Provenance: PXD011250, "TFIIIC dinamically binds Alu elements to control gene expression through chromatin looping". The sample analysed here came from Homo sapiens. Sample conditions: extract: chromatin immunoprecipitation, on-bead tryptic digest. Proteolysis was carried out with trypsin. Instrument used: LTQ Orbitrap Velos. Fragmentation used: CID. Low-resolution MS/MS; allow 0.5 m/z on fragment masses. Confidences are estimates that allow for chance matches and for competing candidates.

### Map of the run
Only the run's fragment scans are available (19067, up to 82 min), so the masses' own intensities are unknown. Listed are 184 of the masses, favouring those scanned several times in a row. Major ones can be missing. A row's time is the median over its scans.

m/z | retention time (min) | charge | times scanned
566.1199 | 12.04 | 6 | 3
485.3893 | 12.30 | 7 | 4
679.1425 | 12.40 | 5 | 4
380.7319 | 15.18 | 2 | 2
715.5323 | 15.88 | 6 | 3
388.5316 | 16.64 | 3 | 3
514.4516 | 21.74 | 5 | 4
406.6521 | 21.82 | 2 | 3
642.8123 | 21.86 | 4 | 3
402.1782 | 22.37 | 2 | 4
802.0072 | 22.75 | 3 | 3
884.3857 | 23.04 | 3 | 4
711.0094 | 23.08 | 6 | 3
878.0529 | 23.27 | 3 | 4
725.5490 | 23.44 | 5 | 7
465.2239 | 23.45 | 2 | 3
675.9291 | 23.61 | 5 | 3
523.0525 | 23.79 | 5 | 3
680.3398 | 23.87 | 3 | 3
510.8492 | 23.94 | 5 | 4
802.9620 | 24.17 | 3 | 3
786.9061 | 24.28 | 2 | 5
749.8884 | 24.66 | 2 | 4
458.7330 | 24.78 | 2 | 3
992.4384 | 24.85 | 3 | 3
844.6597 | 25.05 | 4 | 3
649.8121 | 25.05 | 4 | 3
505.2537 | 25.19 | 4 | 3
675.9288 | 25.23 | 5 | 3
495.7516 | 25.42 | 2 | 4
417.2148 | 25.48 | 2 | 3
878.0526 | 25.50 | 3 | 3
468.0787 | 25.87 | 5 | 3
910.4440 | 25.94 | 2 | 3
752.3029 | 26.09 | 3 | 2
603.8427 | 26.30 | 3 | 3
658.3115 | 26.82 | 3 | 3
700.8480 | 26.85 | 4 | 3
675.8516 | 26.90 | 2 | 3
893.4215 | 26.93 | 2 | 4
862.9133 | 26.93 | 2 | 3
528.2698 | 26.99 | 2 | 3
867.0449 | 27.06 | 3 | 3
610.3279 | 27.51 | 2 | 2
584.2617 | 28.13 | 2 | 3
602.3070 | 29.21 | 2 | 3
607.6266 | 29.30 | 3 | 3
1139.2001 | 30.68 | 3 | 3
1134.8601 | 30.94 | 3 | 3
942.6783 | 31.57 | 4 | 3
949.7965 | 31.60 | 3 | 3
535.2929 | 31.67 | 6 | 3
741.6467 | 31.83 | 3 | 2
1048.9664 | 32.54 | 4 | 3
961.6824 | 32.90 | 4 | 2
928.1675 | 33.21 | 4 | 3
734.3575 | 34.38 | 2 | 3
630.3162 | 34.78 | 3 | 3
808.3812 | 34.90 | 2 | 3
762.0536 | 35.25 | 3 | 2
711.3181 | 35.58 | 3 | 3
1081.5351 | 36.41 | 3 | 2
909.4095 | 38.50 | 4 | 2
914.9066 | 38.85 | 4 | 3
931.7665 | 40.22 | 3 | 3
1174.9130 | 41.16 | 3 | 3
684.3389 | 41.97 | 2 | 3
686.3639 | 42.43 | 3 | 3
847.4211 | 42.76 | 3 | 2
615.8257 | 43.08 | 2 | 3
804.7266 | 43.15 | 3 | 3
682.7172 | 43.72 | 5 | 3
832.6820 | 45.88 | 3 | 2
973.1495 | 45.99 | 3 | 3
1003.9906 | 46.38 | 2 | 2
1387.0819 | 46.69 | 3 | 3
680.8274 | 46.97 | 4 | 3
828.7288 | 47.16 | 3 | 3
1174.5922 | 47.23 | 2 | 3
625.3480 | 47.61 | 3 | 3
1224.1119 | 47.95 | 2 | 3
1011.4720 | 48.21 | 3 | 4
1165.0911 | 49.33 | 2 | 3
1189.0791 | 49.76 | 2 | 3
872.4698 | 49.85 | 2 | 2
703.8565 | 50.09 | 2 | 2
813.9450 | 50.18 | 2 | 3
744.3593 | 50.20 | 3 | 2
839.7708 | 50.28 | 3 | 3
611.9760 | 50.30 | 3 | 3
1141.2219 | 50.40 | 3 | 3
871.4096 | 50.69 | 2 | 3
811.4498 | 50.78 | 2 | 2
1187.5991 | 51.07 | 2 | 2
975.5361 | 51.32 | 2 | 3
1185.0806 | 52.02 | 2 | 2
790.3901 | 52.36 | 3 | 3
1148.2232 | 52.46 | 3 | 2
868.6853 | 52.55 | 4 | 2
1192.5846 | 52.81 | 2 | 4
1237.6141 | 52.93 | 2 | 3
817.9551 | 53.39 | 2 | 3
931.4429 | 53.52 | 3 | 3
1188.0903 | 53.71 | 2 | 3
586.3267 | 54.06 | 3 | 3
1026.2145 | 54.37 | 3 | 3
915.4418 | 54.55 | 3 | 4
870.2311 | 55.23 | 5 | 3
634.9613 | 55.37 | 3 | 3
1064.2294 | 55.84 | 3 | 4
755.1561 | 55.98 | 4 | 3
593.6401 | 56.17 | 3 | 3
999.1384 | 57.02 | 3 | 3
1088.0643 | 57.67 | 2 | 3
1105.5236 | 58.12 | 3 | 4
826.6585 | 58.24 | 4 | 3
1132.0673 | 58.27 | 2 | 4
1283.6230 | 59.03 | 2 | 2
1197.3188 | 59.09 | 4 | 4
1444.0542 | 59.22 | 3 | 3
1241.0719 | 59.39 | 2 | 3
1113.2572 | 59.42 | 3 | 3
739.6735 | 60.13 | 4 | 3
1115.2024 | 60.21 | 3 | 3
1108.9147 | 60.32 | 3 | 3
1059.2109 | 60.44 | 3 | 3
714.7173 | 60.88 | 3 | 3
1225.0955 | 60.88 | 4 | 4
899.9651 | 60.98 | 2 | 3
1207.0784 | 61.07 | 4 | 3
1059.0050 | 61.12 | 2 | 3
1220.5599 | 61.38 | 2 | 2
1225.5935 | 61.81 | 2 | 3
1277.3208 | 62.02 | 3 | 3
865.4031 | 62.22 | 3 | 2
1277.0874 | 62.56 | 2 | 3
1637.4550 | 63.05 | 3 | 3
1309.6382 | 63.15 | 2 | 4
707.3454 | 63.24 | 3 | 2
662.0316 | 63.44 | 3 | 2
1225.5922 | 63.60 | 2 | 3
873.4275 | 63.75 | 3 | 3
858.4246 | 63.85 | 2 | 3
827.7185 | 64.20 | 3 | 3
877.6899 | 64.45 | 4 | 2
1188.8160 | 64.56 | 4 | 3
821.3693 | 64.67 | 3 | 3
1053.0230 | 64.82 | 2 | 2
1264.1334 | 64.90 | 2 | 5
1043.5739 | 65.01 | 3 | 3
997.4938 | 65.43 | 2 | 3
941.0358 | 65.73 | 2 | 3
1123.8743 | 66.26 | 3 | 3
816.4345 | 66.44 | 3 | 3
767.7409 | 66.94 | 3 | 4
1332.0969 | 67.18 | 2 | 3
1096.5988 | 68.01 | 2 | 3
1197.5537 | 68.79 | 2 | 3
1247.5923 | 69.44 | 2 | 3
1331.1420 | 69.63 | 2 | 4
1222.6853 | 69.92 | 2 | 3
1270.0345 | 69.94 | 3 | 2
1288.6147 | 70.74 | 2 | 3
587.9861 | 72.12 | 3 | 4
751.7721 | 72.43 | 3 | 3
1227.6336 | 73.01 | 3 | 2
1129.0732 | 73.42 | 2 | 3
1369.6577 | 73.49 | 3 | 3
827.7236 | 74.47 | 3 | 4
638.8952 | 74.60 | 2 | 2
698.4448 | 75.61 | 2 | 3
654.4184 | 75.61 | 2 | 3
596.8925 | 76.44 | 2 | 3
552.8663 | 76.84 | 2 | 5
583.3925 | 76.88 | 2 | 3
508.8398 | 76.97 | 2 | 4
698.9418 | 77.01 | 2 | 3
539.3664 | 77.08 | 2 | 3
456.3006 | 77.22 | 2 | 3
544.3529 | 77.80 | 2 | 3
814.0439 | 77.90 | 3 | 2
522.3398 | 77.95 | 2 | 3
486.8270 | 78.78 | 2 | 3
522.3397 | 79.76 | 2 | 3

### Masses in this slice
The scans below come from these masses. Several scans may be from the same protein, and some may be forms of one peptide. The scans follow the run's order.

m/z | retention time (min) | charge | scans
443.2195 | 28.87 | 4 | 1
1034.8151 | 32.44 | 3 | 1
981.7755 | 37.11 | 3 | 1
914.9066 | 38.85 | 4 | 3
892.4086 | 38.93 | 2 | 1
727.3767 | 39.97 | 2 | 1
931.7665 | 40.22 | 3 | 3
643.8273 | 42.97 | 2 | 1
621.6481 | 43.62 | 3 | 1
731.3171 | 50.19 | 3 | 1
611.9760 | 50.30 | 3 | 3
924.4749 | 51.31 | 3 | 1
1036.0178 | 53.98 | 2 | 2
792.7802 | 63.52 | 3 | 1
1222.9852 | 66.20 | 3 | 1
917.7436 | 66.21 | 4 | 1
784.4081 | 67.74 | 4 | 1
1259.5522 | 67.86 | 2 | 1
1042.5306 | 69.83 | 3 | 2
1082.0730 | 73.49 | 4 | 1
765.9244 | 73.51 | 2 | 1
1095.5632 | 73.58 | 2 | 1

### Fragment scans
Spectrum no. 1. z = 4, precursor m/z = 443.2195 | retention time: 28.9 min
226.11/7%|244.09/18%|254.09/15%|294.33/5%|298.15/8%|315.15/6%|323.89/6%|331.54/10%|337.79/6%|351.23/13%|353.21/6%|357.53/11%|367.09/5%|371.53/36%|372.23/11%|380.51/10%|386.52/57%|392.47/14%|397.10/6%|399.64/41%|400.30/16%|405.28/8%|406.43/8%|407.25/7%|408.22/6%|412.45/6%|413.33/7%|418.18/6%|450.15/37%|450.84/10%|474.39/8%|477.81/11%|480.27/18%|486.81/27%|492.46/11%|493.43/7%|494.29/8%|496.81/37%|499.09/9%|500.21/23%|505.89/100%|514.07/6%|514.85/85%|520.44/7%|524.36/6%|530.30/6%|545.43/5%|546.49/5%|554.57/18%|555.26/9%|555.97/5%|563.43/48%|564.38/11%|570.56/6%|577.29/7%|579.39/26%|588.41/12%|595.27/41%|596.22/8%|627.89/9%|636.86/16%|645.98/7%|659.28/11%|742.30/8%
Ions assigned: 399.64: y7^2; 450.15: y8^2 +T; 514.85: y9^2 +E; 588.41: y10^2 +F; 645.98: y11^2 +D; 254.09: b2 +RP; 351.23: b3 +P; 480.27: b4 +E; 595.27: b5 +D; 742.30: b6 +F; 371.53: b6^2; 486.81: b8^2 +ET; 577.29: b5-18; 477.81: b8-18^2; 226.11: a2; 596.22: b5 13C
Best candidate: RPPEDFETPSGERPR (confidence 99%)
From: General transcription factor 3C polypeptide 2 (GTF3C2, Q8WUA4)

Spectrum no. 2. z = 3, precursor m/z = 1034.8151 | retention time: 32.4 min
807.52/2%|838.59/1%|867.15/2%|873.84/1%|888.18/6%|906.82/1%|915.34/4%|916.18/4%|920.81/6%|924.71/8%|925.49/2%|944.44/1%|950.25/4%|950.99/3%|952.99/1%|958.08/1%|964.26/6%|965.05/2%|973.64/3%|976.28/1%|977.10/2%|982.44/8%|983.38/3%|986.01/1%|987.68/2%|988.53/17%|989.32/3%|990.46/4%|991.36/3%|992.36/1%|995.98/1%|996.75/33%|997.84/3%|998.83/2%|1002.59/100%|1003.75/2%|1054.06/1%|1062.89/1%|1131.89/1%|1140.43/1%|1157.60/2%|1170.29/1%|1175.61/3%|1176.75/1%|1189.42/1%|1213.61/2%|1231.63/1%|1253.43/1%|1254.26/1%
Ions assigned: 1175.61: y10; 996.75: y25^3; 1157.60: y10-18; 915.34: b16-98^2; 1002.59: precursor-98^3; 1176.75: y10 13C
Best candidate: DLDRPESQS[+79.9663]PKRPPEDFETPSGERPR (confidence 50%); DLDRPES[+79.9663]QSPKRPPEDFETPSGERPR (confidence 15%)
From: General transcription factor 3C polypeptide 2 (GTF3C2, Q8WUA4), if the peptide is right

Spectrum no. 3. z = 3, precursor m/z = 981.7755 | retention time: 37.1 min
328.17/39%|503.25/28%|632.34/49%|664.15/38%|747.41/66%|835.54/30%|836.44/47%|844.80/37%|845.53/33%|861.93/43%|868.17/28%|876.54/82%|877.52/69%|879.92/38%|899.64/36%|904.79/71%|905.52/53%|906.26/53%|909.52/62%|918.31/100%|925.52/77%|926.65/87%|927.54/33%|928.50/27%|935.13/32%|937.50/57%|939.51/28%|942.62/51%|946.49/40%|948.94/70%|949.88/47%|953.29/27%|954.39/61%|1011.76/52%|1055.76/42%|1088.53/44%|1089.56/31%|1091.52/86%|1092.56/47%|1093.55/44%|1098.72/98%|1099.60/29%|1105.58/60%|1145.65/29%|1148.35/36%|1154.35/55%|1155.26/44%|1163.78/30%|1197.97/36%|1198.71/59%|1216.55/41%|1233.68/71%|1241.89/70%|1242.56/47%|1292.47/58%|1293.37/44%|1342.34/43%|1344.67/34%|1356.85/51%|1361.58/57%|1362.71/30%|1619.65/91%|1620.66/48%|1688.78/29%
Ions assigned: 905.52: y7; 503.25: y8^2 +V; 1091.52: y9 +S; 1055.76: y18^2; 1198.71: y21^2 +AQS; 1292.47: y23^2 +TS; 948.94: y25^3 +ME; 747.41: b7; 1148.35: b21^2; 1092.56: y9 13C
Best candidate: VMETSAQSSGDHQEQ[+0.9840]HVSVQEMQELK (confidence 30%); VMETSAQSSGDHQ[+0.9840]EQHVSVQEMQELK (confidence 30%); VMETSAQSSGDHQEQHVSVQ[+0.9840]EMQELK (confidence 15%); VMETSAQ[+0.9840]SSGDHQEQHVSVQEMQELK (confidence 10%)
From: Nucleoprotein TPR (TPR, P12270), if the peptide is right

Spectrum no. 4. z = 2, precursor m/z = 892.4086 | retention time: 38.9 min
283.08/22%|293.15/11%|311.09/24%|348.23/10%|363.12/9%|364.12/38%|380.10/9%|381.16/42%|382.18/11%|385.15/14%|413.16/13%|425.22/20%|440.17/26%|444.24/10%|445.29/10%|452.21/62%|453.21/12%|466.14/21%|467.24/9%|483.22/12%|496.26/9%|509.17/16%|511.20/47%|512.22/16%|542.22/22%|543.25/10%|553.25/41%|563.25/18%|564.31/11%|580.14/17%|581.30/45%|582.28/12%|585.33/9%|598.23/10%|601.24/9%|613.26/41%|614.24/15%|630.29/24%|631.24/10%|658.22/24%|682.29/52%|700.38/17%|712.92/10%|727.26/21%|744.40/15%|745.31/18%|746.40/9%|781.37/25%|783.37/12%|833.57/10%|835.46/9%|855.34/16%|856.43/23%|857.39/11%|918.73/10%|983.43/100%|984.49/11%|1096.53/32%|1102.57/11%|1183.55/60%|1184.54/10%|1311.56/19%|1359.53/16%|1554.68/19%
Ions assigned: 425.22: y3 +YSR; 496.26: y4 +A; 553.25: y5 +G; 682.29: y6 +E; 781.37: y7 +V; 983.43: y9 +SD; 1096.53: y10 +L; 1183.55: y11 +S; 1311.56: y12 +Q; 1554.68: y14 +DQ; 601.24: b5; 1102.57: b10; 1359.53: b13 +EGA; 783.37: b7-18; 984.49: y9 13C; 1184.54: y11 13C
Best candidate: TQDQQSLSDVEGAYSR (confidence 99%)
From: Progesterone receptor (PGR, P06401)

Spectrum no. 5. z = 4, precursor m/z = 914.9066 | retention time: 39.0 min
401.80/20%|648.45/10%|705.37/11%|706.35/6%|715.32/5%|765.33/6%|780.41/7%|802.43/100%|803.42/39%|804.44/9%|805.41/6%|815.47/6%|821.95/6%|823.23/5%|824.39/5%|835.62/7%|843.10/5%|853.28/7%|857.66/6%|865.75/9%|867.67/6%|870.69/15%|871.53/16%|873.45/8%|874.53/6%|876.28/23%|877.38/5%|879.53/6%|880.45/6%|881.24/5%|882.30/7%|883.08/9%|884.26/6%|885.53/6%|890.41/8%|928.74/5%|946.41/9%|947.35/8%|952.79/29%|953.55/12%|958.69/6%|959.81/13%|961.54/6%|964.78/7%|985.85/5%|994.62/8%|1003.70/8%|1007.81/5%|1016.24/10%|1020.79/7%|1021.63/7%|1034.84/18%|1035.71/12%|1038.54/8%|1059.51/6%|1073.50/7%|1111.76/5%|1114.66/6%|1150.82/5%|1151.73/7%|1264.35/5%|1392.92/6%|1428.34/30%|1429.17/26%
Ions assigned: 648.45: y6; 705.37: y7 +G; 802.43: y8 +P; 401.80: y8^2; 873.45: y9 +A; 1059.51: y11 +DA; 835.62: y18^2; 959.81: y31^3; 1016.24: y33^3 +PA; 1034.84: y34^3 +G; 780.41: b9; 994.62: b22^2; 1428.34: b32^2; 946.41: b11-18; 706.35: y7 13C; 803.42: y8 13C; 874.53: y9 13C
Best candidate: VGPADDGPAPSGEEEGEGGGEAGGKEPAADAAPGPSAAFR with a sodium ion in place of a proton (+21.982 Da); the site is not settled (confidence 40%)
From: General transcription factor 3C polypeptide 4 (GTF3C4, Q9UKN8), if the peptide is right

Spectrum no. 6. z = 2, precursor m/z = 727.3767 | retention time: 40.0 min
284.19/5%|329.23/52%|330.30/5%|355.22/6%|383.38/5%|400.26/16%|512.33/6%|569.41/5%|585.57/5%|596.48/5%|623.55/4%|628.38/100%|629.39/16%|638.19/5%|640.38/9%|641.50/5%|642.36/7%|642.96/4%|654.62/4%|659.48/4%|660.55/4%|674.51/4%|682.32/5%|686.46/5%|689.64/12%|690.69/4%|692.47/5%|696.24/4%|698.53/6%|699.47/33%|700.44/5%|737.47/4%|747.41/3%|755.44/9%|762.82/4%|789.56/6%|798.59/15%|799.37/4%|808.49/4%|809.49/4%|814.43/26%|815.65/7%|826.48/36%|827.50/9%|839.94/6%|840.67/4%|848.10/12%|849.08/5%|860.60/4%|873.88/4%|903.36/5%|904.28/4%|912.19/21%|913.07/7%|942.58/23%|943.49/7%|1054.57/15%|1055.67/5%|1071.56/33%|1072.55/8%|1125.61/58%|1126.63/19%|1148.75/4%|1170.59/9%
Ions assigned: 329.23: y3 +PGR; 400.26: y4 +A; 628.38: y6 +PM; 699.47: y7 +A; 814.43: y8 +D; 942.58: y9 +Q; 1071.56: y10 +E; 1170.59: y11 +V; 642.36: y12^2 +L; 284.19: b3 +VAL; 383.38: b4 +V; 512.33: b5 +E; 640.38: b6 +Q; 755.44: b7 +D; 826.48: b8 +A; 1054.57: b10 +PM; 1125.61: b11 +A; 682.32: y7-17; 737.47: b7-18; 808.49: b8-18; 355.22: a4; 629.39: y6 13C; 700.44: y7 13C; 827.50: b8 13C; 943.49: y9 13C; 1055.67: b10 13C; 1072.55: y10 13C; 1126.63: b11 13C
Best candidate: VALVEQDAPMAPGR (confidence 99%)
From: Progesterone receptor (PGR, P06401)

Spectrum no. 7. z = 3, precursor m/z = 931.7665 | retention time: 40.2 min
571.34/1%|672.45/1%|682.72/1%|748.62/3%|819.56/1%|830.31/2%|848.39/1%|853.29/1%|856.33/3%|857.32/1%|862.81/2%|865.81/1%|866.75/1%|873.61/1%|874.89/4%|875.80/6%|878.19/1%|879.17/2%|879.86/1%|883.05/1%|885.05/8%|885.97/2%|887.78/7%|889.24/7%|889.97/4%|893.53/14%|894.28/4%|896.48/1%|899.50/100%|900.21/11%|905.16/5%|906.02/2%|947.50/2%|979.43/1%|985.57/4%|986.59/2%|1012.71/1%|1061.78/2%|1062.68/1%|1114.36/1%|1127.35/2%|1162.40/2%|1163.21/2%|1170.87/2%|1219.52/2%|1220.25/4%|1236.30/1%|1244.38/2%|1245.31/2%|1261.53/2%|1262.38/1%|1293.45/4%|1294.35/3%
Ions assigned: 985.57: y9; 1061.78: y18^2; 1162.40: y20^2 +AM; 874.89: y16-98^2; 1244.38: y22-98^2; 899.50: precursor-98^3; 986.59: y9 13C
Best candidate: AHFNAMFQPSS[+79.9663]PTRRPGFSPTSHR (confidence 65%); AHFNAMFQPS[+79.9663]SPTRRPGFSPTSHR (confidence 20%); AHFNAMFQPSSPTRRPGFS[+79.9663]PTSHR (confidence 5%)
From: General transcription factor 3C polypeptide 2 (GTF3C2, Q8WUA4)

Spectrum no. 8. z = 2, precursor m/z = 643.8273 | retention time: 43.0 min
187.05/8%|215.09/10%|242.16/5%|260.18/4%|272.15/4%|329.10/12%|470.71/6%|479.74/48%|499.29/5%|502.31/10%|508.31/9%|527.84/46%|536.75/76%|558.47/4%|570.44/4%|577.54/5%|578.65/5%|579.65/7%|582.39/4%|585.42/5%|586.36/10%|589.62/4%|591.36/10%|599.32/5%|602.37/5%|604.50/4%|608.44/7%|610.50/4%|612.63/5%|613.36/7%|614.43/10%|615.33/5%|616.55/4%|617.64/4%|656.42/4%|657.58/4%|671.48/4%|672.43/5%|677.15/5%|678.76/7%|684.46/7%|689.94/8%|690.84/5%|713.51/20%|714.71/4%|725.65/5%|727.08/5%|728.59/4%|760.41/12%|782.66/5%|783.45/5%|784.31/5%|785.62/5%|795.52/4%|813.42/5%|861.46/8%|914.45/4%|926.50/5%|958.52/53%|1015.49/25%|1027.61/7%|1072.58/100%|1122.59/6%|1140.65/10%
Ions assigned: 260.18: y2 +LK; 502.31: y4 +EL; 760.41: y6 +EE; 861.46: y7 +T; 958.52: y8 +P; 479.74: y8^2; 1015.49: y9 +G; 508.31: y9^2; 1072.58: y10 +G; 536.75: y10^2; 586.36: y11^2 +V; 215.09: b2 +DV; 272.15: b3 +G; 329.10: b4 +G; 656.42: b7 +PTE; 914.45: b9 +EE; 1140.65: b11 +LL; 242.16: y2-18; 613.36: y5-18; 614.43: y5-17; 527.84: y10-18^2; 1122.59: b11-18; 187.05: a2; 615.33: y5-17 13C
Best candidate: DVGGPTEEELLK (confidence 99%)
From: BTB/POZ domain-containing protein KCTD3 (KCTD3, Q9Y597)

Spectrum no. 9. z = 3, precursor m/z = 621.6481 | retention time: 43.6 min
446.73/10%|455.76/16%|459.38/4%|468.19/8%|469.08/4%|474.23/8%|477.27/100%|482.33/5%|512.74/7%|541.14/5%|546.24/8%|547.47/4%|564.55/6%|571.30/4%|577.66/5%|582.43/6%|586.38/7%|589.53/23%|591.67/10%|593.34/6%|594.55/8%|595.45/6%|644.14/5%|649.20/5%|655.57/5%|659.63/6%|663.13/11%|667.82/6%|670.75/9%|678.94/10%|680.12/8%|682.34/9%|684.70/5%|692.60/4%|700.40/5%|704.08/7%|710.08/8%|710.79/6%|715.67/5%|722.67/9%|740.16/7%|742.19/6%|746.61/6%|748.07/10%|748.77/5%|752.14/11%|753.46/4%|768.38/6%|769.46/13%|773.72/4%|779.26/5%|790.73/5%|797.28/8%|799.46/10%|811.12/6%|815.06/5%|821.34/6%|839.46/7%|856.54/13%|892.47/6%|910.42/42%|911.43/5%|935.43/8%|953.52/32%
Ions assigned: 797.28: y7; 910.42: y8 +L; 455.76: y8^2; 752.14: b6; 839.46: b7 +S; 953.52: b9 +GG; 477.27: b9^2; 911.43: y8 13C
Best candidate: ELDHRTSGGLHAYPGPR (confidence 75%)
From: Activity-regulated cytoskeleton-associated protein (ARC, Q7LC44), if the peptide is right

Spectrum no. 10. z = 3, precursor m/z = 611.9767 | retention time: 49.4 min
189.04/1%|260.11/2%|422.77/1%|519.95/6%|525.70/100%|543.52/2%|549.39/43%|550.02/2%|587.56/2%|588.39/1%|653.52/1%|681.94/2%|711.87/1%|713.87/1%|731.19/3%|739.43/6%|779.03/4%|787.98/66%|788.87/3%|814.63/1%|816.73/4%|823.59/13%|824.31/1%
Ions assigned: 681.94: y12^2; 787.98: y14^2 +PN[+0.9840]; 525.70: y14^3; 823.59: y15^2 +A; 549.39: y15^3; 260.11: b3 +GMA; 779.03: y14-18^2
Best candidate: GMAPN[+0.9840]GLPNHIMAPVWK (confidence 65%); GMAPNGLPN[+0.9840]HIMAPVWK (confidence 15%)
From: General transcription factor 3C polypeptide 2 (GTF3C2, Q8WUA4)

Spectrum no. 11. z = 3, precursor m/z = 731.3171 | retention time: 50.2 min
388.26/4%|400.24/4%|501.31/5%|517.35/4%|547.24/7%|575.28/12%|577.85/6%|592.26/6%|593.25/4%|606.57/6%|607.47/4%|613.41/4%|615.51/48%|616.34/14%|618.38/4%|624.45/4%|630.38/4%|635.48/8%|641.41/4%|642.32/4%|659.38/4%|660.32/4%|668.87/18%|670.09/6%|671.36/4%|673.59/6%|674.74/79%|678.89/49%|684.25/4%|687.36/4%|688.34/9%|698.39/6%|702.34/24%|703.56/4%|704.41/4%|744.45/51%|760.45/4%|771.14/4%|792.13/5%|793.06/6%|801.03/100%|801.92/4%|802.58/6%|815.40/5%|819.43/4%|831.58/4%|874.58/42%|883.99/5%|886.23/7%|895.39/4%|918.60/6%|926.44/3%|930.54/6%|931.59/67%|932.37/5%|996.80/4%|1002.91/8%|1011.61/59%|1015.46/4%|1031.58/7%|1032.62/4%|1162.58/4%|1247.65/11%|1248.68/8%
Ions assigned: 618.38: y5; 635.48: y10^2; 678.89: y11^2 +S; 744.45: y12^2 +M; 801.03: y13^2 +L; 874.58: y14^2 +F; 931.59: y15^2 +N; 1011.61: y16^2 +C[+57.0215]; 674.74: y16^3; 592.26: b5; 668.87: y16-18^3; 687.36: b6-18; 688.34: b6-17; 575.28: b5-17 or b10-18^2
Best candidate: GLC[+57.0215]NFLMSDEEYDDRTAR (confidence 99%)
From: General transcription factor 3C polypeptide 4 (GTF3C4, Q9UKN8)

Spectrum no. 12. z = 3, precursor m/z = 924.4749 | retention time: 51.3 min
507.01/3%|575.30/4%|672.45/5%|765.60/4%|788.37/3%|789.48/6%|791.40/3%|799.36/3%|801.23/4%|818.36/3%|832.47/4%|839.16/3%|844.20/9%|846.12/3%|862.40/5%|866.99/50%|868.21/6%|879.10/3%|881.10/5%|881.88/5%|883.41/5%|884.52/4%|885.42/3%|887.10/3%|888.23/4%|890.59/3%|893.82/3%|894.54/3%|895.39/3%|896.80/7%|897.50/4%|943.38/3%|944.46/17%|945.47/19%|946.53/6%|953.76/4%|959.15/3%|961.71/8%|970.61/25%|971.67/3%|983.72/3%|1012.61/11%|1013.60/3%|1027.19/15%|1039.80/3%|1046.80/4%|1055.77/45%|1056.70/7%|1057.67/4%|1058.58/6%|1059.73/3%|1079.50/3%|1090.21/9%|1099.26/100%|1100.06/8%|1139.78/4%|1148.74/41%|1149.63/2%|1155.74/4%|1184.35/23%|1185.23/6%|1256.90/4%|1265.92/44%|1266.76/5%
Ions assigned: 1012.61: y9; 672.45: y12^2 +SED; 765.60: y13^2 +W; 970.61: y17^2; 1055.77: y19^2 +GL; 1099.26: y20^2 +S; 1148.74: y21^2 +V; 1184.35: y22^2 +A; 1265.92: y23^2 +Y; 844.20: y23^3; 575.30: b5; 832.47: b8 +SGL; 1058.58: b10 +EP; 1090.21: y20-18^2; 944.46: b9-17; 961.71: b9 or y17-18^2; 1027.19: y18^2 or b18^2; 1013.60: y9 13C; 1059.73: b10 13C
Best candidate: LQYAVSGLEPLAWSEDHRVSVSTAR (confidence 99%)
From: General transcription factor 3C polypeptide 4 (GTF3C4, Q9UKN8)

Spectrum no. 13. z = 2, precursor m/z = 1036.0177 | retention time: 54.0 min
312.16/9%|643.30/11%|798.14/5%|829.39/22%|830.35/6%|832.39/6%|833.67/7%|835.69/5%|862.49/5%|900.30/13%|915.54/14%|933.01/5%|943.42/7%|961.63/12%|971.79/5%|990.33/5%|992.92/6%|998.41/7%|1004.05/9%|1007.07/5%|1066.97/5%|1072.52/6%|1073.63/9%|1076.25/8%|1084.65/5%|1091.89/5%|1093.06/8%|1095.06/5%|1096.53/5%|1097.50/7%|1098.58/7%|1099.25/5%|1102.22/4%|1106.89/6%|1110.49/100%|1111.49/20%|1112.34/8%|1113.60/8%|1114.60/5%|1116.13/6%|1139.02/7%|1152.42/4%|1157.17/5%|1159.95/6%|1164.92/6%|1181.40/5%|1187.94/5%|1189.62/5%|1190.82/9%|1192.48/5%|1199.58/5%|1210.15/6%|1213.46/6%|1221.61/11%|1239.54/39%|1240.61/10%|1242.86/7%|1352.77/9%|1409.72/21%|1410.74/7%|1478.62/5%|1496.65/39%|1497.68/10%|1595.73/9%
Against scan 12, this peptide measures about 700.38 Da lighter. The peaks in common include scan 12's b8. Shifted by that mass, divided by the ion's charge: that scan's y9 to 312.16 (y2 here), y23^2 to 915.54 (y16^2 here).
Ions assigned: 312.16: y2 +HR; 643.30: y5 +SED; 829.39: y6 +W; 900.30: y7 +A; 1110.49: y9 +PL; 1239.54: y10 +E; 1352.77: y11 +L; 1409.72: y12 +G; 1496.65: y13 +S; 1595.73: y14 +V; 915.54: y16^2 +YA; 832.39: b8; 961.63: b9 +E; 1221.61: y10-18; 1478.62: y13-18; 943.42: b9-18; 830.35: y6 13C; 1111.49: y9 13C; 1240.61: y10 13C; 1497.68: y13 13C
Best candidate: LQYAVSGLEPLAWSEDHR (confidence 99%)
From: General transcription factor 3C polypeptide 4 (GTF3C4, Q9UKN8)

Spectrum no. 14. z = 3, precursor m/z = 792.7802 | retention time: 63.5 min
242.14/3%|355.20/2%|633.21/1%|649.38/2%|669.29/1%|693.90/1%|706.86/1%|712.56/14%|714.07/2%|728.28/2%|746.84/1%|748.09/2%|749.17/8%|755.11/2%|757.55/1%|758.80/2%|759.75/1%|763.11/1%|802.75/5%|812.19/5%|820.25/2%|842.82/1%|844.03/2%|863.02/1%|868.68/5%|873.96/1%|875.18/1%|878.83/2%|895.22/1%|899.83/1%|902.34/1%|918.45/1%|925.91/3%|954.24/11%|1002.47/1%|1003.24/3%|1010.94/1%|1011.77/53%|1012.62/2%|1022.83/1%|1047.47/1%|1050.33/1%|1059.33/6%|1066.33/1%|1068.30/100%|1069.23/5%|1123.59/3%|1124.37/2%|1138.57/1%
Ions assigned: 925.91: y16^2; 954.24: y17^2 +G; 1011.77: y18^2 +N; 1068.30: y19^2 +L; 712.56: y19^3; 242.14: b2 +LQ
Best candidate: LQLNGNLQLELAQ[+0.9840]VLAQERPK (confidence 35%); LQLNGNLQLELAQVLAQ[+0.9840]ERPK (confidence 25%); LQLN[+0.9840]GNLQLELAQVLAQERPK (confidence 20%); LQLNGN[+0.9840]LQLELAQVLAQERPK (confidence 5%)
From: Fatty acid synthase (FASN, P49327)

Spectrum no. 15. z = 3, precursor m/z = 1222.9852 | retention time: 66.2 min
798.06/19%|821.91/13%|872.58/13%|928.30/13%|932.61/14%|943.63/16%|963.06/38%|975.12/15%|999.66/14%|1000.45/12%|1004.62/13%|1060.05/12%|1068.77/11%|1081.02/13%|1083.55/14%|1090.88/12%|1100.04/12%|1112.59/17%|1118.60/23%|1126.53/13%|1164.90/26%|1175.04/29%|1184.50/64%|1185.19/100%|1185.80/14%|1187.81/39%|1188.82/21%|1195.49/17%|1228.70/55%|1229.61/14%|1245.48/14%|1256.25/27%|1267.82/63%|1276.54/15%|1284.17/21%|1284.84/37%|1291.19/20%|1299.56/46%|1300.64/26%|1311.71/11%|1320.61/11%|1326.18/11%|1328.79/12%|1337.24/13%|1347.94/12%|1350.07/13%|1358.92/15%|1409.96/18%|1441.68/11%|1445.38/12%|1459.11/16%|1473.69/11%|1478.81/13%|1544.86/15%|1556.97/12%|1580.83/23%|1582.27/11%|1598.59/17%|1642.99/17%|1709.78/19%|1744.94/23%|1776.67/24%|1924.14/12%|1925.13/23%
Ions assigned: 1090.88: y10; 1187.81: y11 +P; 1924.14: y19; 1284.17: y26^2; 1776.67: y38^2; 1228.70: b15; 1299.56: b16 +A; 1580.83: b19 +PAL; 872.58: b20^2 +Y; 1409.96: b31^2; 1184.50: b27^2 or y23^2; 1642.99: y16 or y35^2; 1188.82: y11 13C; 1229.61: b15 13C
Best candidate: DGLPSTSASAAAAGAAPALYPALGLN[+0.9840]GLPQLGYQAAVLK (confidence 75%)
From: Progesterone receptor (PGR, P06401), if the peptide is right

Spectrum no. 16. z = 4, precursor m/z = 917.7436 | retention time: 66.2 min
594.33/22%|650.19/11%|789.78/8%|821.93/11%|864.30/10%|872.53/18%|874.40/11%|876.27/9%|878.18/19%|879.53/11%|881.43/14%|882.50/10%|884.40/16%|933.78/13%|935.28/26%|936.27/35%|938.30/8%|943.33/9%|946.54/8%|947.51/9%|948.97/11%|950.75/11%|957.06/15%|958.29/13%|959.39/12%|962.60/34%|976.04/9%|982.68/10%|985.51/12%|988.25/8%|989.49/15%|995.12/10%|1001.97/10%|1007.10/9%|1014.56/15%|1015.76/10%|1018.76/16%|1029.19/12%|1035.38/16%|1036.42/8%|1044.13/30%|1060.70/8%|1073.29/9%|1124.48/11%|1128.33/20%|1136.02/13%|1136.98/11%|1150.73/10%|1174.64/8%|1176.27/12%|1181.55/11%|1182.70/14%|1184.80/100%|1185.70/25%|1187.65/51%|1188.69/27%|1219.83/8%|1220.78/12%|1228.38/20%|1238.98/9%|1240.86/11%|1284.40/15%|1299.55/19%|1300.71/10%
Ions assigned: 1187.65: y11; 1044.13: y20^2; 1136.02: y22^2 +AL; 1184.80: y23^2 +P; 1284.40: y26^2 +GAA; 1299.55: b16; 872.53: b20^2; 1240.86: b28^2; 962.60: y9 or y19^2; 1188.69: y11 13C
Best candidate: DGLPSTSASAAAAGAAPALYPALGLN[+0.9840]GLPQLGYQAAVLK selected as M+1 (confidence 90%)
From: Progesterone receptor (PGR, P06401)

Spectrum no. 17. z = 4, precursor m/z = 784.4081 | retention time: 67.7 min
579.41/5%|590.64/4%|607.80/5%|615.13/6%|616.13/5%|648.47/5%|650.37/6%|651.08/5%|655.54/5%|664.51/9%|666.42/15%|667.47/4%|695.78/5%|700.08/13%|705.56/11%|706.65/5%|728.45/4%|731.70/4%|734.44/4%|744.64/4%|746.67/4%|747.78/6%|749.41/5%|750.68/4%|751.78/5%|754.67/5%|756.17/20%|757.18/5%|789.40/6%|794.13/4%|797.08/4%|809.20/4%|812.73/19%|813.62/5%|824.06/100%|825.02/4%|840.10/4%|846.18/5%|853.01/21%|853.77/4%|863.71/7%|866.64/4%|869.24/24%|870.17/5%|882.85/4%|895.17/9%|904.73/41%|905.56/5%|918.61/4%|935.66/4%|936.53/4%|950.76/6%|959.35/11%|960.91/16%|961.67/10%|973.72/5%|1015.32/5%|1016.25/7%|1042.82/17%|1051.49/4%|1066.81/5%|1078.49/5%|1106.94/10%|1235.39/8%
Ions assigned: 705.56: y13^2; 812.73: y15^2 +IT; 869.24: y16^2 +I; 904.73: y17^2 +A; 960.91: y18^2 +L; 1042.82: y19^2 +Y; 1106.94: y21^2 +GA; 824.06: y23^3 +PC[+57.0215]; 853.01: y24^3 +S; 579.41: b6; 666.42: b7 +S; 1051.49: b11; 664.51: b13^2 +YL; 700.08: b14^2 +A; 756.17: y14^2 or b15^2; 667.47: b7 13C
Best candidate: THGIAVSPC[+57.0215]GAYLAIITTEGMINGLHPVNK (confidence 90%)
From: General transcription factor 3C polypeptide 4 (GTF3C4, Q9UKN8)

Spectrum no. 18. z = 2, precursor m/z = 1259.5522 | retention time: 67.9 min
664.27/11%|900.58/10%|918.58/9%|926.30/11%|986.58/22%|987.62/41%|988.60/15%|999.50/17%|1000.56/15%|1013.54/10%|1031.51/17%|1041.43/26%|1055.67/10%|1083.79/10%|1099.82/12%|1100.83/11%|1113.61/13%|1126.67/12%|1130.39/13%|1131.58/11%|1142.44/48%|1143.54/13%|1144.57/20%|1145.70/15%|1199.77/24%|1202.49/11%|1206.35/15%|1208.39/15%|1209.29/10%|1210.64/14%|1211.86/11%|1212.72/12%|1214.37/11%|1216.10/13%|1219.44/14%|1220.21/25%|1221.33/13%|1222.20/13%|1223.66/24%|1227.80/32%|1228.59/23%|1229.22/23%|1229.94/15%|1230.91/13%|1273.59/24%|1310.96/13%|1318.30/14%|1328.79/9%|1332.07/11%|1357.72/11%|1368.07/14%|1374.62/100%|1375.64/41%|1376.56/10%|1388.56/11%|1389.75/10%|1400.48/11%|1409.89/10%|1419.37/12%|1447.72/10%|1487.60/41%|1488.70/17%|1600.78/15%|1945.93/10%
Ions assigned: 664.27: y6; 926.30: y8 +MM; 1041.43: y9 +D; 1142.44: y10 +T; 1273.59: y11 +M; 1374.62: y12 +T; 1487.60: y13 +L; 1600.78: y14 +L; 1945.93: y17 +DTE; 1031.51: b10; 1144.57: b11 +L; 1013.54: b10-18; 1126.67: b11-18; 1143.54: y10 13C; 1145.70: b11 13C; 1375.64: y12 13C; 1488.70: y13 13C
Best candidate: VSSDALDTELLTMTDMMSEDEGK (confidence 90%)
From: Zinc finger MYM-type protein 2 (ZMYM2, Q9UBW7)

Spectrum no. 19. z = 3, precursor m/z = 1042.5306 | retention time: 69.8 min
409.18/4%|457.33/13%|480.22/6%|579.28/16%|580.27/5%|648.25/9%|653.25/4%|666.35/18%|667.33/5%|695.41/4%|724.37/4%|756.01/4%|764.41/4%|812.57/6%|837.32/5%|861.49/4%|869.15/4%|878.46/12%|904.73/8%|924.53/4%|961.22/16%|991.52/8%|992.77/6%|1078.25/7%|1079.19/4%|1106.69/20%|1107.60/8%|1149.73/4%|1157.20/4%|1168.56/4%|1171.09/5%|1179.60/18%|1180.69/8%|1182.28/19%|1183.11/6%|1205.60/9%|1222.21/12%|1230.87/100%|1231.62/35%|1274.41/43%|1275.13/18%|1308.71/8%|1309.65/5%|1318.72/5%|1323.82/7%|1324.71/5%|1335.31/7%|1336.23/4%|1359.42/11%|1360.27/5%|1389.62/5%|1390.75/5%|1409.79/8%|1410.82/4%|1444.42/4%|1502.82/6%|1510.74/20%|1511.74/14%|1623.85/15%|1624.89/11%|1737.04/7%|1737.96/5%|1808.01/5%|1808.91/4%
Against scan 17, the neutral mass is about 9.03 Da lighter. The peaks in common include scan 17's b6, b7, y15^2, y16^2, y17^2, y18^2 and y21^2.
Ions assigned: 457.33: y4; 764.41: y7 +GLH; 878.46: y8 +N; 991.52: y9 +I; 1179.60: y11 +GM; 1308.71: y12 +E; 1409.79: y13 +T; 1510.74: y14 +T; 756.01: y14^2; 1623.85: y15 +I; 812.57: y15^2; 1737.04: y16 +I; 869.15: y16^2; 1808.01: y17 +A; 904.73: y17^2; 961.22: y18^2 +L; 1078.25: y20^2 +AY; 1106.69: y21^2 +G; 1182.28: y22^2 +C[+47.9847]; 1230.87: y23^2 +P; 1274.41: y24^2 +S; 1323.82: y25^2 +V; 1359.42: y26^2 +A; 1444.42: y28^2 +GI; 409.18: b4; 480.22: b5 +A; 579.28: b6 +V; 666.35: b7 +S; 1205.60: b12; 1318.72: b13 +L; 1389.62: b14 +A; 1502.82: b15 +I; 1335.31: b26^2; 861.49: y8-17; 648.25: b7-18; 580.27: b6 13C; 667.33: b7 13C; 1180.69: y11 13C; 1309.65: y12 13C; 1390.75: b14 13C; 1410.82: y13 13C; 1511.74: y14 13C; 1624.89: y15 13C; 1737.96: y16 13C; 1808.91: y17 13C
Best candidate: THGIAVSPC[+47.9847]GAYLAIITTEGMINGLHPVNK (confidence 90%)
From: General transcription factor 3C polypeptide 4 (GTF3C4, Q9UKN8)

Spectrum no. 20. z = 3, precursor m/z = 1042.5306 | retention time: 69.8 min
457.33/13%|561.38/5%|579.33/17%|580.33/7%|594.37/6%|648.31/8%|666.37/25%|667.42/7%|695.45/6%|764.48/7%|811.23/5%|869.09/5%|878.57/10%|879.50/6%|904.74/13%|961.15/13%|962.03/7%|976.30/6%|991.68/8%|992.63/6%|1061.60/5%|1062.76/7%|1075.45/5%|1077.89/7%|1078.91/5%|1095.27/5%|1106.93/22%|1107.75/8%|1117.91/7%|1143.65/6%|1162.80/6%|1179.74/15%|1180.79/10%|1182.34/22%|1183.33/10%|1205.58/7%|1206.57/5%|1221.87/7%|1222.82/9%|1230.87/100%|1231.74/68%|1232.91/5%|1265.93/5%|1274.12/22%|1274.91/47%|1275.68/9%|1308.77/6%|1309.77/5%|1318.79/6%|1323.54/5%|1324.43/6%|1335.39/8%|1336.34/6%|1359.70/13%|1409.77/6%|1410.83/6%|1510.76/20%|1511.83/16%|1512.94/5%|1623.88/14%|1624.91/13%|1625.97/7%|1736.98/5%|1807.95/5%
The same precursor as scan 19 and at about the same time. The peaks in common include scan 19's y16^2, y17, y17^2, y18^2, y21^2, y22^2, y23^2 and y24^2.
Ions assigned: 457.33: y4; 594.37: y5 +H; 764.48: y7 +GL; 878.57: y8 +N; 991.68: y9 +I; 1179.74: y11 +GM; 1308.77: y12 +E; 1409.77: y13 +T; 1510.76: y14 +T; 1623.88: y15 +I; 1736.98: y16 +I; 869.09: y16^2; 1807.95: y17 +A; 904.74: y17^2; 961.15: y18^2 +L; 1106.93: y21^2 +GAY; 1182.34: y22^2 +C[+47.9847]; 1230.87: y23^2 +P; 1274.12: y24^2 +S; 579.33: b6; 666.37: b7 +S; 1205.58: b12; 1335.39: b26^2; 561.38: b6-18; 648.31: b7-18; 580.33: b6 13C; 667.42: b7 13C; 879.50: y8 13C; 992.63: y9 13C; 1180.79: y11 13C; 1206.57: b12 13C; 1309.77: y12 13C; 1410.83: y13 13C; 1511.83: y14 13C; 1624.91: y15 13C
Best candidate: THGIAVSPC[+47.9847]GAYLAIITTEGMINGLHPVNK (confidence 85%)
From: General transcription factor 3C polypeptide 4 (GTF3C4, Q9UKN8)

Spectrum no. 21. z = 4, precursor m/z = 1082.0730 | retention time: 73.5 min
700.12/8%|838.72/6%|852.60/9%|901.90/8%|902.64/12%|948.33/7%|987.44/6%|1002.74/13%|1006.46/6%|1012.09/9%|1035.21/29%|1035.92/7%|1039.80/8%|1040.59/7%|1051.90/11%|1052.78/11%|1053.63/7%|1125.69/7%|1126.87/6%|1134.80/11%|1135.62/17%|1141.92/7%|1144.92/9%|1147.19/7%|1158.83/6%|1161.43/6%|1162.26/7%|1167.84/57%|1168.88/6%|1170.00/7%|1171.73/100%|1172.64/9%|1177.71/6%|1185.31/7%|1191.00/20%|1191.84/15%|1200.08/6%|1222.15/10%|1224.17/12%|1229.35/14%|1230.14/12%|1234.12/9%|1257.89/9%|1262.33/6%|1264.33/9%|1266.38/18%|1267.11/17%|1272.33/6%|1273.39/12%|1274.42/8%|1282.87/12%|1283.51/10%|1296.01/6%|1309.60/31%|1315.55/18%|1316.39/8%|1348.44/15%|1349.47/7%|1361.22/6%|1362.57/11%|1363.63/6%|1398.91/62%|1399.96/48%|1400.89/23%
Ions assigned: none made
Best candidate: none found

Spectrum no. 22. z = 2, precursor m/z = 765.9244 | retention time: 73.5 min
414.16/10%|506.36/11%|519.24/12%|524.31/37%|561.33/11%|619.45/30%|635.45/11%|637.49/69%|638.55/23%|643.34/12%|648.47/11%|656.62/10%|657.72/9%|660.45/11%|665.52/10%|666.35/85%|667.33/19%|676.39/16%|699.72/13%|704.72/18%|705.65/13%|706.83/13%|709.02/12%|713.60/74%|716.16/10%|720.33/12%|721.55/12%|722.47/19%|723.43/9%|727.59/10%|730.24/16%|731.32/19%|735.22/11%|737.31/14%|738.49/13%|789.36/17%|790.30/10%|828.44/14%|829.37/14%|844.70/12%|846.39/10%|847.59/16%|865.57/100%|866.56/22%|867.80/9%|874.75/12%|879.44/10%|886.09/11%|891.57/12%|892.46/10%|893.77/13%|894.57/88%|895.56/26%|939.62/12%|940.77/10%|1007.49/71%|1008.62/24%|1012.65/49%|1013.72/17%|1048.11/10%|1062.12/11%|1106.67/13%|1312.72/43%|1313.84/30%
Ions assigned: 519.24: y5; 666.35: y6 +F; 894.57: y8 +EV; 1007.49: y9 +L; 1106.67: y10 +V; 524.31: b5; 637.49: b6 +L; 865.57: b8 +EV; 1012.65: b9 +F; 1312.72: b12 +GNE; 506.36: b5-18; 619.45: b6-18; 847.59: b8-18; 638.55: b6 13C; 667.33: y6 13C; 866.56: b8 13C; 895.56: y8 13C; 1008.62: y9 13C; 1013.72: b9 13C; 1313.84: b12 13C
Best candidate: LTPLVLEVFGNEIS (confidence 90%)
From: Vitamin D3 receptor (VDR, P11473)

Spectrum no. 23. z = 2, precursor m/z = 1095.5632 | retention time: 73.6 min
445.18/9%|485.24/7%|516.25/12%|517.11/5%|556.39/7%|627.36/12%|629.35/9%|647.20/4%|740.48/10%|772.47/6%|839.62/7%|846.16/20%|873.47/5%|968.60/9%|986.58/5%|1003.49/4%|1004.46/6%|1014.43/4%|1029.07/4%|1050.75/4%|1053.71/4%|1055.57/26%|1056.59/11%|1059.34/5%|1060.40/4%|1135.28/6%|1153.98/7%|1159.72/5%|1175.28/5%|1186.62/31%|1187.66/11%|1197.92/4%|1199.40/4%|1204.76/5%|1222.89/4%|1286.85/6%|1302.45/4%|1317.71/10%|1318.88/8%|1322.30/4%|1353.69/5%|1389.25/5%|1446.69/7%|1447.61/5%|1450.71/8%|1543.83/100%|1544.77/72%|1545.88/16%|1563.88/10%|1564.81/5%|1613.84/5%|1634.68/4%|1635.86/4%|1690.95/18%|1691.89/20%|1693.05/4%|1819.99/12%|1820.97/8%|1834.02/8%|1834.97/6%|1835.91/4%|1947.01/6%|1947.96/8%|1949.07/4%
Ions assigned: 485.24: y4; 556.39: y5 +A; 627.36: y6 +A; 740.48: y7 +I; 839.62: y8 +V; 968.60: y9 +E; 1055.57: y10 +S; 1186.62: y11 +M; 1317.71: y12 +M; 1446.69: y13 +E; 1543.83: y14 +P; 772.47: y14^2; 1690.95: y15 +F; 846.16: y15^2; 1819.99: y16 +E; 1003.49: y18^2 +SV; 873.47: b8; 1004.46: b9 +M; 1450.71: b13; 1563.88: b14 +I; 1634.68: b15 +A; 1834.02: b17 +AQ; 1947.01: b18 +L; 629.35: b6-18; 986.58: b9-18; 1056.59: y10 13C; 1187.66: y11 13C; 1318.88: y12 13C; 1447.61: y13 13C; 1544.77: y14 13C; 1564.81: b14 13C; 1635.86: b15 13C; 1691.89: y15 13C; 1820.97: y16 13C; 1834.97: b17 13C; 1947.96: b18 13C
Best candidate: ALSVEFPEMMSEVIAAQLPK (confidence 99%)
From: Progesterone receptor (PGR, P06401)

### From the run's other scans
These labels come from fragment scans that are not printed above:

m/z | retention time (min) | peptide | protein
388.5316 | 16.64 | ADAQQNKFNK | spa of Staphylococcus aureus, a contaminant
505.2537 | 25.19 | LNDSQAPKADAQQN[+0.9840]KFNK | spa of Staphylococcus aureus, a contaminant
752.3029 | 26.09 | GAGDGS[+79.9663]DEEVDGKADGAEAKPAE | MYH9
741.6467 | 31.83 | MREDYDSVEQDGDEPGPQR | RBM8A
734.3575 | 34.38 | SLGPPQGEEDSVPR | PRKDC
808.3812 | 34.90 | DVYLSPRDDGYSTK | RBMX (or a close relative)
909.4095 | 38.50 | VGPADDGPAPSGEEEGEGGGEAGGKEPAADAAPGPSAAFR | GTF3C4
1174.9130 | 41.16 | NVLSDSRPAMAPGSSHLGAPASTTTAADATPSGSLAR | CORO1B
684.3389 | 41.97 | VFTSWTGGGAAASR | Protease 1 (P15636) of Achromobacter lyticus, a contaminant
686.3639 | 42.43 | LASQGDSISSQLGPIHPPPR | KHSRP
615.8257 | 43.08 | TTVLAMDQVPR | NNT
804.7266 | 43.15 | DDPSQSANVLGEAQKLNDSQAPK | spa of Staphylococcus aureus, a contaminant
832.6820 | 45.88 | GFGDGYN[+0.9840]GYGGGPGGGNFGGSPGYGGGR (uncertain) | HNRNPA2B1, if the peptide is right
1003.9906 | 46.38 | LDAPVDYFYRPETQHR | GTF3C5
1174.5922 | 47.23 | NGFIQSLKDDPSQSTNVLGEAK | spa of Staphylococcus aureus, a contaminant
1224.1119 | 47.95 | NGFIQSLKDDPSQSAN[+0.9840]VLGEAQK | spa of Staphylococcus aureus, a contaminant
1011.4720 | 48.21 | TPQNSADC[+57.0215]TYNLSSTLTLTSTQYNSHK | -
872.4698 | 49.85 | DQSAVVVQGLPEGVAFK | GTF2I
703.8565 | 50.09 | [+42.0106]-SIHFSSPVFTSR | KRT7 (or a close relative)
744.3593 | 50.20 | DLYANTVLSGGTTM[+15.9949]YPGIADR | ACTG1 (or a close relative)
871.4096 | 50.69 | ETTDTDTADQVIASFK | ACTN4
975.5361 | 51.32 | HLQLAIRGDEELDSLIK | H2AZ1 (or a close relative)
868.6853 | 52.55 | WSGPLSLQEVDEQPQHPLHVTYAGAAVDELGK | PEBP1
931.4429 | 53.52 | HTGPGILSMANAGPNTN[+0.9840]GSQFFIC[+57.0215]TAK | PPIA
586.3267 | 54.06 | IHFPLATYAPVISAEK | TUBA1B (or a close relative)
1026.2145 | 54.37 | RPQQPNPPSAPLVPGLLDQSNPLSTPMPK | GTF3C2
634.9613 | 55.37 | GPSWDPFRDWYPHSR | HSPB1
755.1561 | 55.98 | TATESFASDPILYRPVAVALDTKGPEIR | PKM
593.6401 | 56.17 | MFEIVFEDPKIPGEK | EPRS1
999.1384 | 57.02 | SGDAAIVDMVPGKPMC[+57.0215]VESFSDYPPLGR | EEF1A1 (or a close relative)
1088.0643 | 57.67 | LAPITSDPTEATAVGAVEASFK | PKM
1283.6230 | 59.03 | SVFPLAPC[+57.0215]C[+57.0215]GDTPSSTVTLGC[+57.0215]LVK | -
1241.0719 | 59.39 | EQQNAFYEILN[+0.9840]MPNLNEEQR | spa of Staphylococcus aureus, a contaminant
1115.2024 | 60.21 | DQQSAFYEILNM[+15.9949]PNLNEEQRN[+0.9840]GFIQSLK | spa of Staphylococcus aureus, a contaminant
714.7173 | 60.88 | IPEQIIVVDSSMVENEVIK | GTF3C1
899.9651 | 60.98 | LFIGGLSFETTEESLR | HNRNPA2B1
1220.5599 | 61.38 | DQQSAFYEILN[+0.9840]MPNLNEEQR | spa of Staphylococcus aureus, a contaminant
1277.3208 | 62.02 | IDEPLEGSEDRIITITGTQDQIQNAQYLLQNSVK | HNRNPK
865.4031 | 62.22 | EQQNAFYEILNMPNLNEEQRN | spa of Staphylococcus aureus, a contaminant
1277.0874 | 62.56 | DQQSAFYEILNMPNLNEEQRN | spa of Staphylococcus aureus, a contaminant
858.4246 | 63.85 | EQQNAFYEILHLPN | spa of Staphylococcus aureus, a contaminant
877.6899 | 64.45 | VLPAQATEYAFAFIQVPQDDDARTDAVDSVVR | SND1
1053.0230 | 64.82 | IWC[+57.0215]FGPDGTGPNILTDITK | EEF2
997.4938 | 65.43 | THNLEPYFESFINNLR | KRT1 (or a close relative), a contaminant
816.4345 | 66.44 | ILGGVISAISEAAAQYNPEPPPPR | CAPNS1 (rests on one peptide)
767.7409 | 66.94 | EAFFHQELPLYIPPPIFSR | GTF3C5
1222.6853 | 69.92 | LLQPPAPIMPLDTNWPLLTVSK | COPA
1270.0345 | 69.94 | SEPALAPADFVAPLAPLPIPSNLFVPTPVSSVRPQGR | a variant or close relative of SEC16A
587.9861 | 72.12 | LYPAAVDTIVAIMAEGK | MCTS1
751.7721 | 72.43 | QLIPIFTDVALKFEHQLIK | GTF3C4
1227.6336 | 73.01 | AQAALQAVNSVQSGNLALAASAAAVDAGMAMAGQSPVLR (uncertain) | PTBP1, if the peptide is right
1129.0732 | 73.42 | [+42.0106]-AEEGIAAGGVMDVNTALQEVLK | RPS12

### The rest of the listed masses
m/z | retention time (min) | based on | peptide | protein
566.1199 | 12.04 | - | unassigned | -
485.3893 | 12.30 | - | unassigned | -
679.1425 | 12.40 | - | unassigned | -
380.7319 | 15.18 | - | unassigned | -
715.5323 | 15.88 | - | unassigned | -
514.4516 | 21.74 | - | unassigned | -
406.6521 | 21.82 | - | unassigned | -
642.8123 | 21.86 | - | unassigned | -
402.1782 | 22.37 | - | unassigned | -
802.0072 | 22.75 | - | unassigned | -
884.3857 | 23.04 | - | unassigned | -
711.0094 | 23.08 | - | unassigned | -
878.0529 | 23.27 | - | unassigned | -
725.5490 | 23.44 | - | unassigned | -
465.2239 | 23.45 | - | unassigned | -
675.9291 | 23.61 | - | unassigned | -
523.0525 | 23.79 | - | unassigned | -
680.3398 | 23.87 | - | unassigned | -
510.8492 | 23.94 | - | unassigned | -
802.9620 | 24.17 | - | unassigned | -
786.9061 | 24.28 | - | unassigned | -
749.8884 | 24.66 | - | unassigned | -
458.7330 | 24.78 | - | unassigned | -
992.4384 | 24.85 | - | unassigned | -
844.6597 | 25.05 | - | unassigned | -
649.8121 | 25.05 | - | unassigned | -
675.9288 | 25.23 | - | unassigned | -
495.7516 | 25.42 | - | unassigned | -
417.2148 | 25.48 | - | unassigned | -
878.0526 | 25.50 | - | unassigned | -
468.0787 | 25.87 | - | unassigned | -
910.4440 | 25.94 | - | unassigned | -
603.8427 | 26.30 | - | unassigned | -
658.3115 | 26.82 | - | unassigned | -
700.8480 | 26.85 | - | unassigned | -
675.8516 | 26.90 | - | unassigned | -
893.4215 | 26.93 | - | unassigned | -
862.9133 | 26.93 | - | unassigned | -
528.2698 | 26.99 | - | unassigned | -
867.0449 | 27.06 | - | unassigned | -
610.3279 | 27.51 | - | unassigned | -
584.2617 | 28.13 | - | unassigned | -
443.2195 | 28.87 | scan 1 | RPPEDFETPSGERPR | GTF3C2
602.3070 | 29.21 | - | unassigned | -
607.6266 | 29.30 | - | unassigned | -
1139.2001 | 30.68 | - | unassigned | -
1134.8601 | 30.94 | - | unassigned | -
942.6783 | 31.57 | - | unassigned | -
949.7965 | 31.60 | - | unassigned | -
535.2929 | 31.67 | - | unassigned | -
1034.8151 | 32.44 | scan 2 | DLDRPESQS[+79.9663]PKRPPEDFETPSGERPR (uncertain) | GTF3C2, if the peptide is right
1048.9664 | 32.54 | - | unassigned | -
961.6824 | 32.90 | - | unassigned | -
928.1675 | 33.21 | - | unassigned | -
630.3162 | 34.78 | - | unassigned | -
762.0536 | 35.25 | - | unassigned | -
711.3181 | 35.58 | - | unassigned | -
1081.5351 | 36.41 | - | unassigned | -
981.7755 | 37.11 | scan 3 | VMETSAQSSGDHQEQ[+0.9840]HVSVQEMQELK (only a guess) | TPR, if the peptide is right
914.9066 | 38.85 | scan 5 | VGPADDGPAPSGEEEGEGGGEAGGKEPAADAAPGPSAAFR, carrying a sodium ion in place of a proton (+21.982 Da) at an undetermined site (only a guess) | GTF3C4, if the peptide is right
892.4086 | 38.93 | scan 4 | TQDQQSLSDVEGAYSR | PGR
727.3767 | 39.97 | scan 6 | VALVEQDAPMAPGR | PGR
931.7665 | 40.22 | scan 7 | AHFNAMFQPSS[+79.9663]PTRRPGFSPTSHR (site uncertain) | GTF3C2
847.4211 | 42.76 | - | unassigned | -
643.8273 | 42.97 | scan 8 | DVGGPTEEELLK | KCTD3
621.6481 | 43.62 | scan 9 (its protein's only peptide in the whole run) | ELDHRTSGGLHAYPGPR (uncertain) | ARC, if the peptide is right (rests on one peptide)
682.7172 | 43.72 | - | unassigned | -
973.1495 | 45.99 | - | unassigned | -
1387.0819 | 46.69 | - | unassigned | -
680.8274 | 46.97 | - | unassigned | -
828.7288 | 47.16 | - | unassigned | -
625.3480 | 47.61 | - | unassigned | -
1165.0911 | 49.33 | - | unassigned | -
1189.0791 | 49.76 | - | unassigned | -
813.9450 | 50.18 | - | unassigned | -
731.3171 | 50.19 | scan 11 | GLC[+57.0215]NFLMSDEEYDDRTAR | GTF3C4
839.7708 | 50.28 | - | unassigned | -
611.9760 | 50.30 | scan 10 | GMAPN[+0.9840]GLPNHIMAPVWK (site uncertain) | GTF3C2
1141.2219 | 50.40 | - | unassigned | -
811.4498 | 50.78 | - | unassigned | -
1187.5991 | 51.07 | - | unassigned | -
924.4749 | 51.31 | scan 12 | LQYAVSGLEPLAWSEDHRVSVSTAR | GTF3C4
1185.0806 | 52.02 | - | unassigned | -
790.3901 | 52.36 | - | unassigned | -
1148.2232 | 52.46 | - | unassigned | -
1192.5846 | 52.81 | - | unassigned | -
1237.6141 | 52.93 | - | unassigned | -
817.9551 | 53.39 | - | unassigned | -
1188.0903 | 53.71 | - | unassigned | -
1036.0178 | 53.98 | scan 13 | LQYAVSGLEPLAWSEDHR | GTF3C4
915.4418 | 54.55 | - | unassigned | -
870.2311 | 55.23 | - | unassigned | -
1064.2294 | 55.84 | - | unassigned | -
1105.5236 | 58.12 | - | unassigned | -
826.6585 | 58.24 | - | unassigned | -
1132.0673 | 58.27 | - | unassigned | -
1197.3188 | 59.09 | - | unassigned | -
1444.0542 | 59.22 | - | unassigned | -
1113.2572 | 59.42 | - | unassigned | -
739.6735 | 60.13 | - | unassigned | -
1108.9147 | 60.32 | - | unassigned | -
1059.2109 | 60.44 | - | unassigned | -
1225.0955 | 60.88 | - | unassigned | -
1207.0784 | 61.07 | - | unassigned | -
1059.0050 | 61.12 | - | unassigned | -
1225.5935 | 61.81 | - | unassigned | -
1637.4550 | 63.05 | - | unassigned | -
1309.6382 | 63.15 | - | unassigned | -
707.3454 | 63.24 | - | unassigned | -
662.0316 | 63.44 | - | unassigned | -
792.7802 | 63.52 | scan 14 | LQLNGNLQLELAQ[+0.9840]VLAQERPK (site uncertain) | FASN
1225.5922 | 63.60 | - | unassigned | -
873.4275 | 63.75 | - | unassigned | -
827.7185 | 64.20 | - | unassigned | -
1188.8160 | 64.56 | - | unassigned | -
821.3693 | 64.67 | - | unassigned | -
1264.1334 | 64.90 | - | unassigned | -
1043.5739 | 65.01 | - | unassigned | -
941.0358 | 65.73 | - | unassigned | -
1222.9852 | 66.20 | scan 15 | DGLPSTSASAAAAGAAPALYPALGLN[+0.9840]GLPQLGYQAAVLK (uncertain) | PGR, if the peptide is right
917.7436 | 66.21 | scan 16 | DGLPSTSASAAAAGAAPALYPALGLN[+0.9840]GLPQLGYQAAVLK selected as M+1 | PGR
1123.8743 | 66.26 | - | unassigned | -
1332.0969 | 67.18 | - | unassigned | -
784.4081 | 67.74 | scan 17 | THGIAVSPC[+57.0215]GAYLAIITTEGMINGLHPVNK | GTF3C4
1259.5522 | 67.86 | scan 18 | VSSDALDTELLTMTDMMSEDEGK | ZMYM2
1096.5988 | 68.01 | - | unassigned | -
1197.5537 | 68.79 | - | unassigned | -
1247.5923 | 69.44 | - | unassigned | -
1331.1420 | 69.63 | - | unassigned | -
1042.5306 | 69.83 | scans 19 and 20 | THGIAVSPC[+47.9847]GAYLAIITTEGMINGLHPVNK | GTF3C4
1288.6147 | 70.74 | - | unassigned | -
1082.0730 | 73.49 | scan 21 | unassigned | -
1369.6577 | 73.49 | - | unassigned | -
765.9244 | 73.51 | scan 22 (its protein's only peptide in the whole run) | LTPLVLEVFGNEIS | VDR (rests on one peptide)
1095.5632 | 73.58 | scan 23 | ALSVEFPEMMSEVIAAQLPK | PGR
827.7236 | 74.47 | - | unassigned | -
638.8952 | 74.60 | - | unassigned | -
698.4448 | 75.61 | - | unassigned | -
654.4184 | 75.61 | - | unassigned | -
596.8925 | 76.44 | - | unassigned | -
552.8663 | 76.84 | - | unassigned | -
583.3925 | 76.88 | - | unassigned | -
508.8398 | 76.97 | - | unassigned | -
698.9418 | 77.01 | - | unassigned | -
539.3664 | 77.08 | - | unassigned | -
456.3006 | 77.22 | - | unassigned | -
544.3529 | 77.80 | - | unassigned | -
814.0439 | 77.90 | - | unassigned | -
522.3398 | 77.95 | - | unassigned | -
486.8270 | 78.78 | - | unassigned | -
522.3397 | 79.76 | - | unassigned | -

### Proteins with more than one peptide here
- Scans 1, 7 and 10: 3 peptides of General transcription factor 3C polypeptide 2 (GTF3C2, Q8WUA4). These scans cover residues 170-184, 293-309 and 883-906 of its 911 residues. Scan 2 may belong here too.
- Scans 4, 6, 16 and 23: 4 peptides of Progesterone receptor (PGR, P06401). These scans cover residues 74-89, 280-293, 493-531 and 900-919 of its 933 residues. Scan 15 may belong here too.
- Scans 11, 12, 13, 17, 19 and 20: 4 peptides of General transcription factor 3C polypeptide 4 (GTF3C4, Q9UKN8). These scans cover residues 60-84, 477-506 and 711-728 of its 822 residues. Scan 5 may belong here too.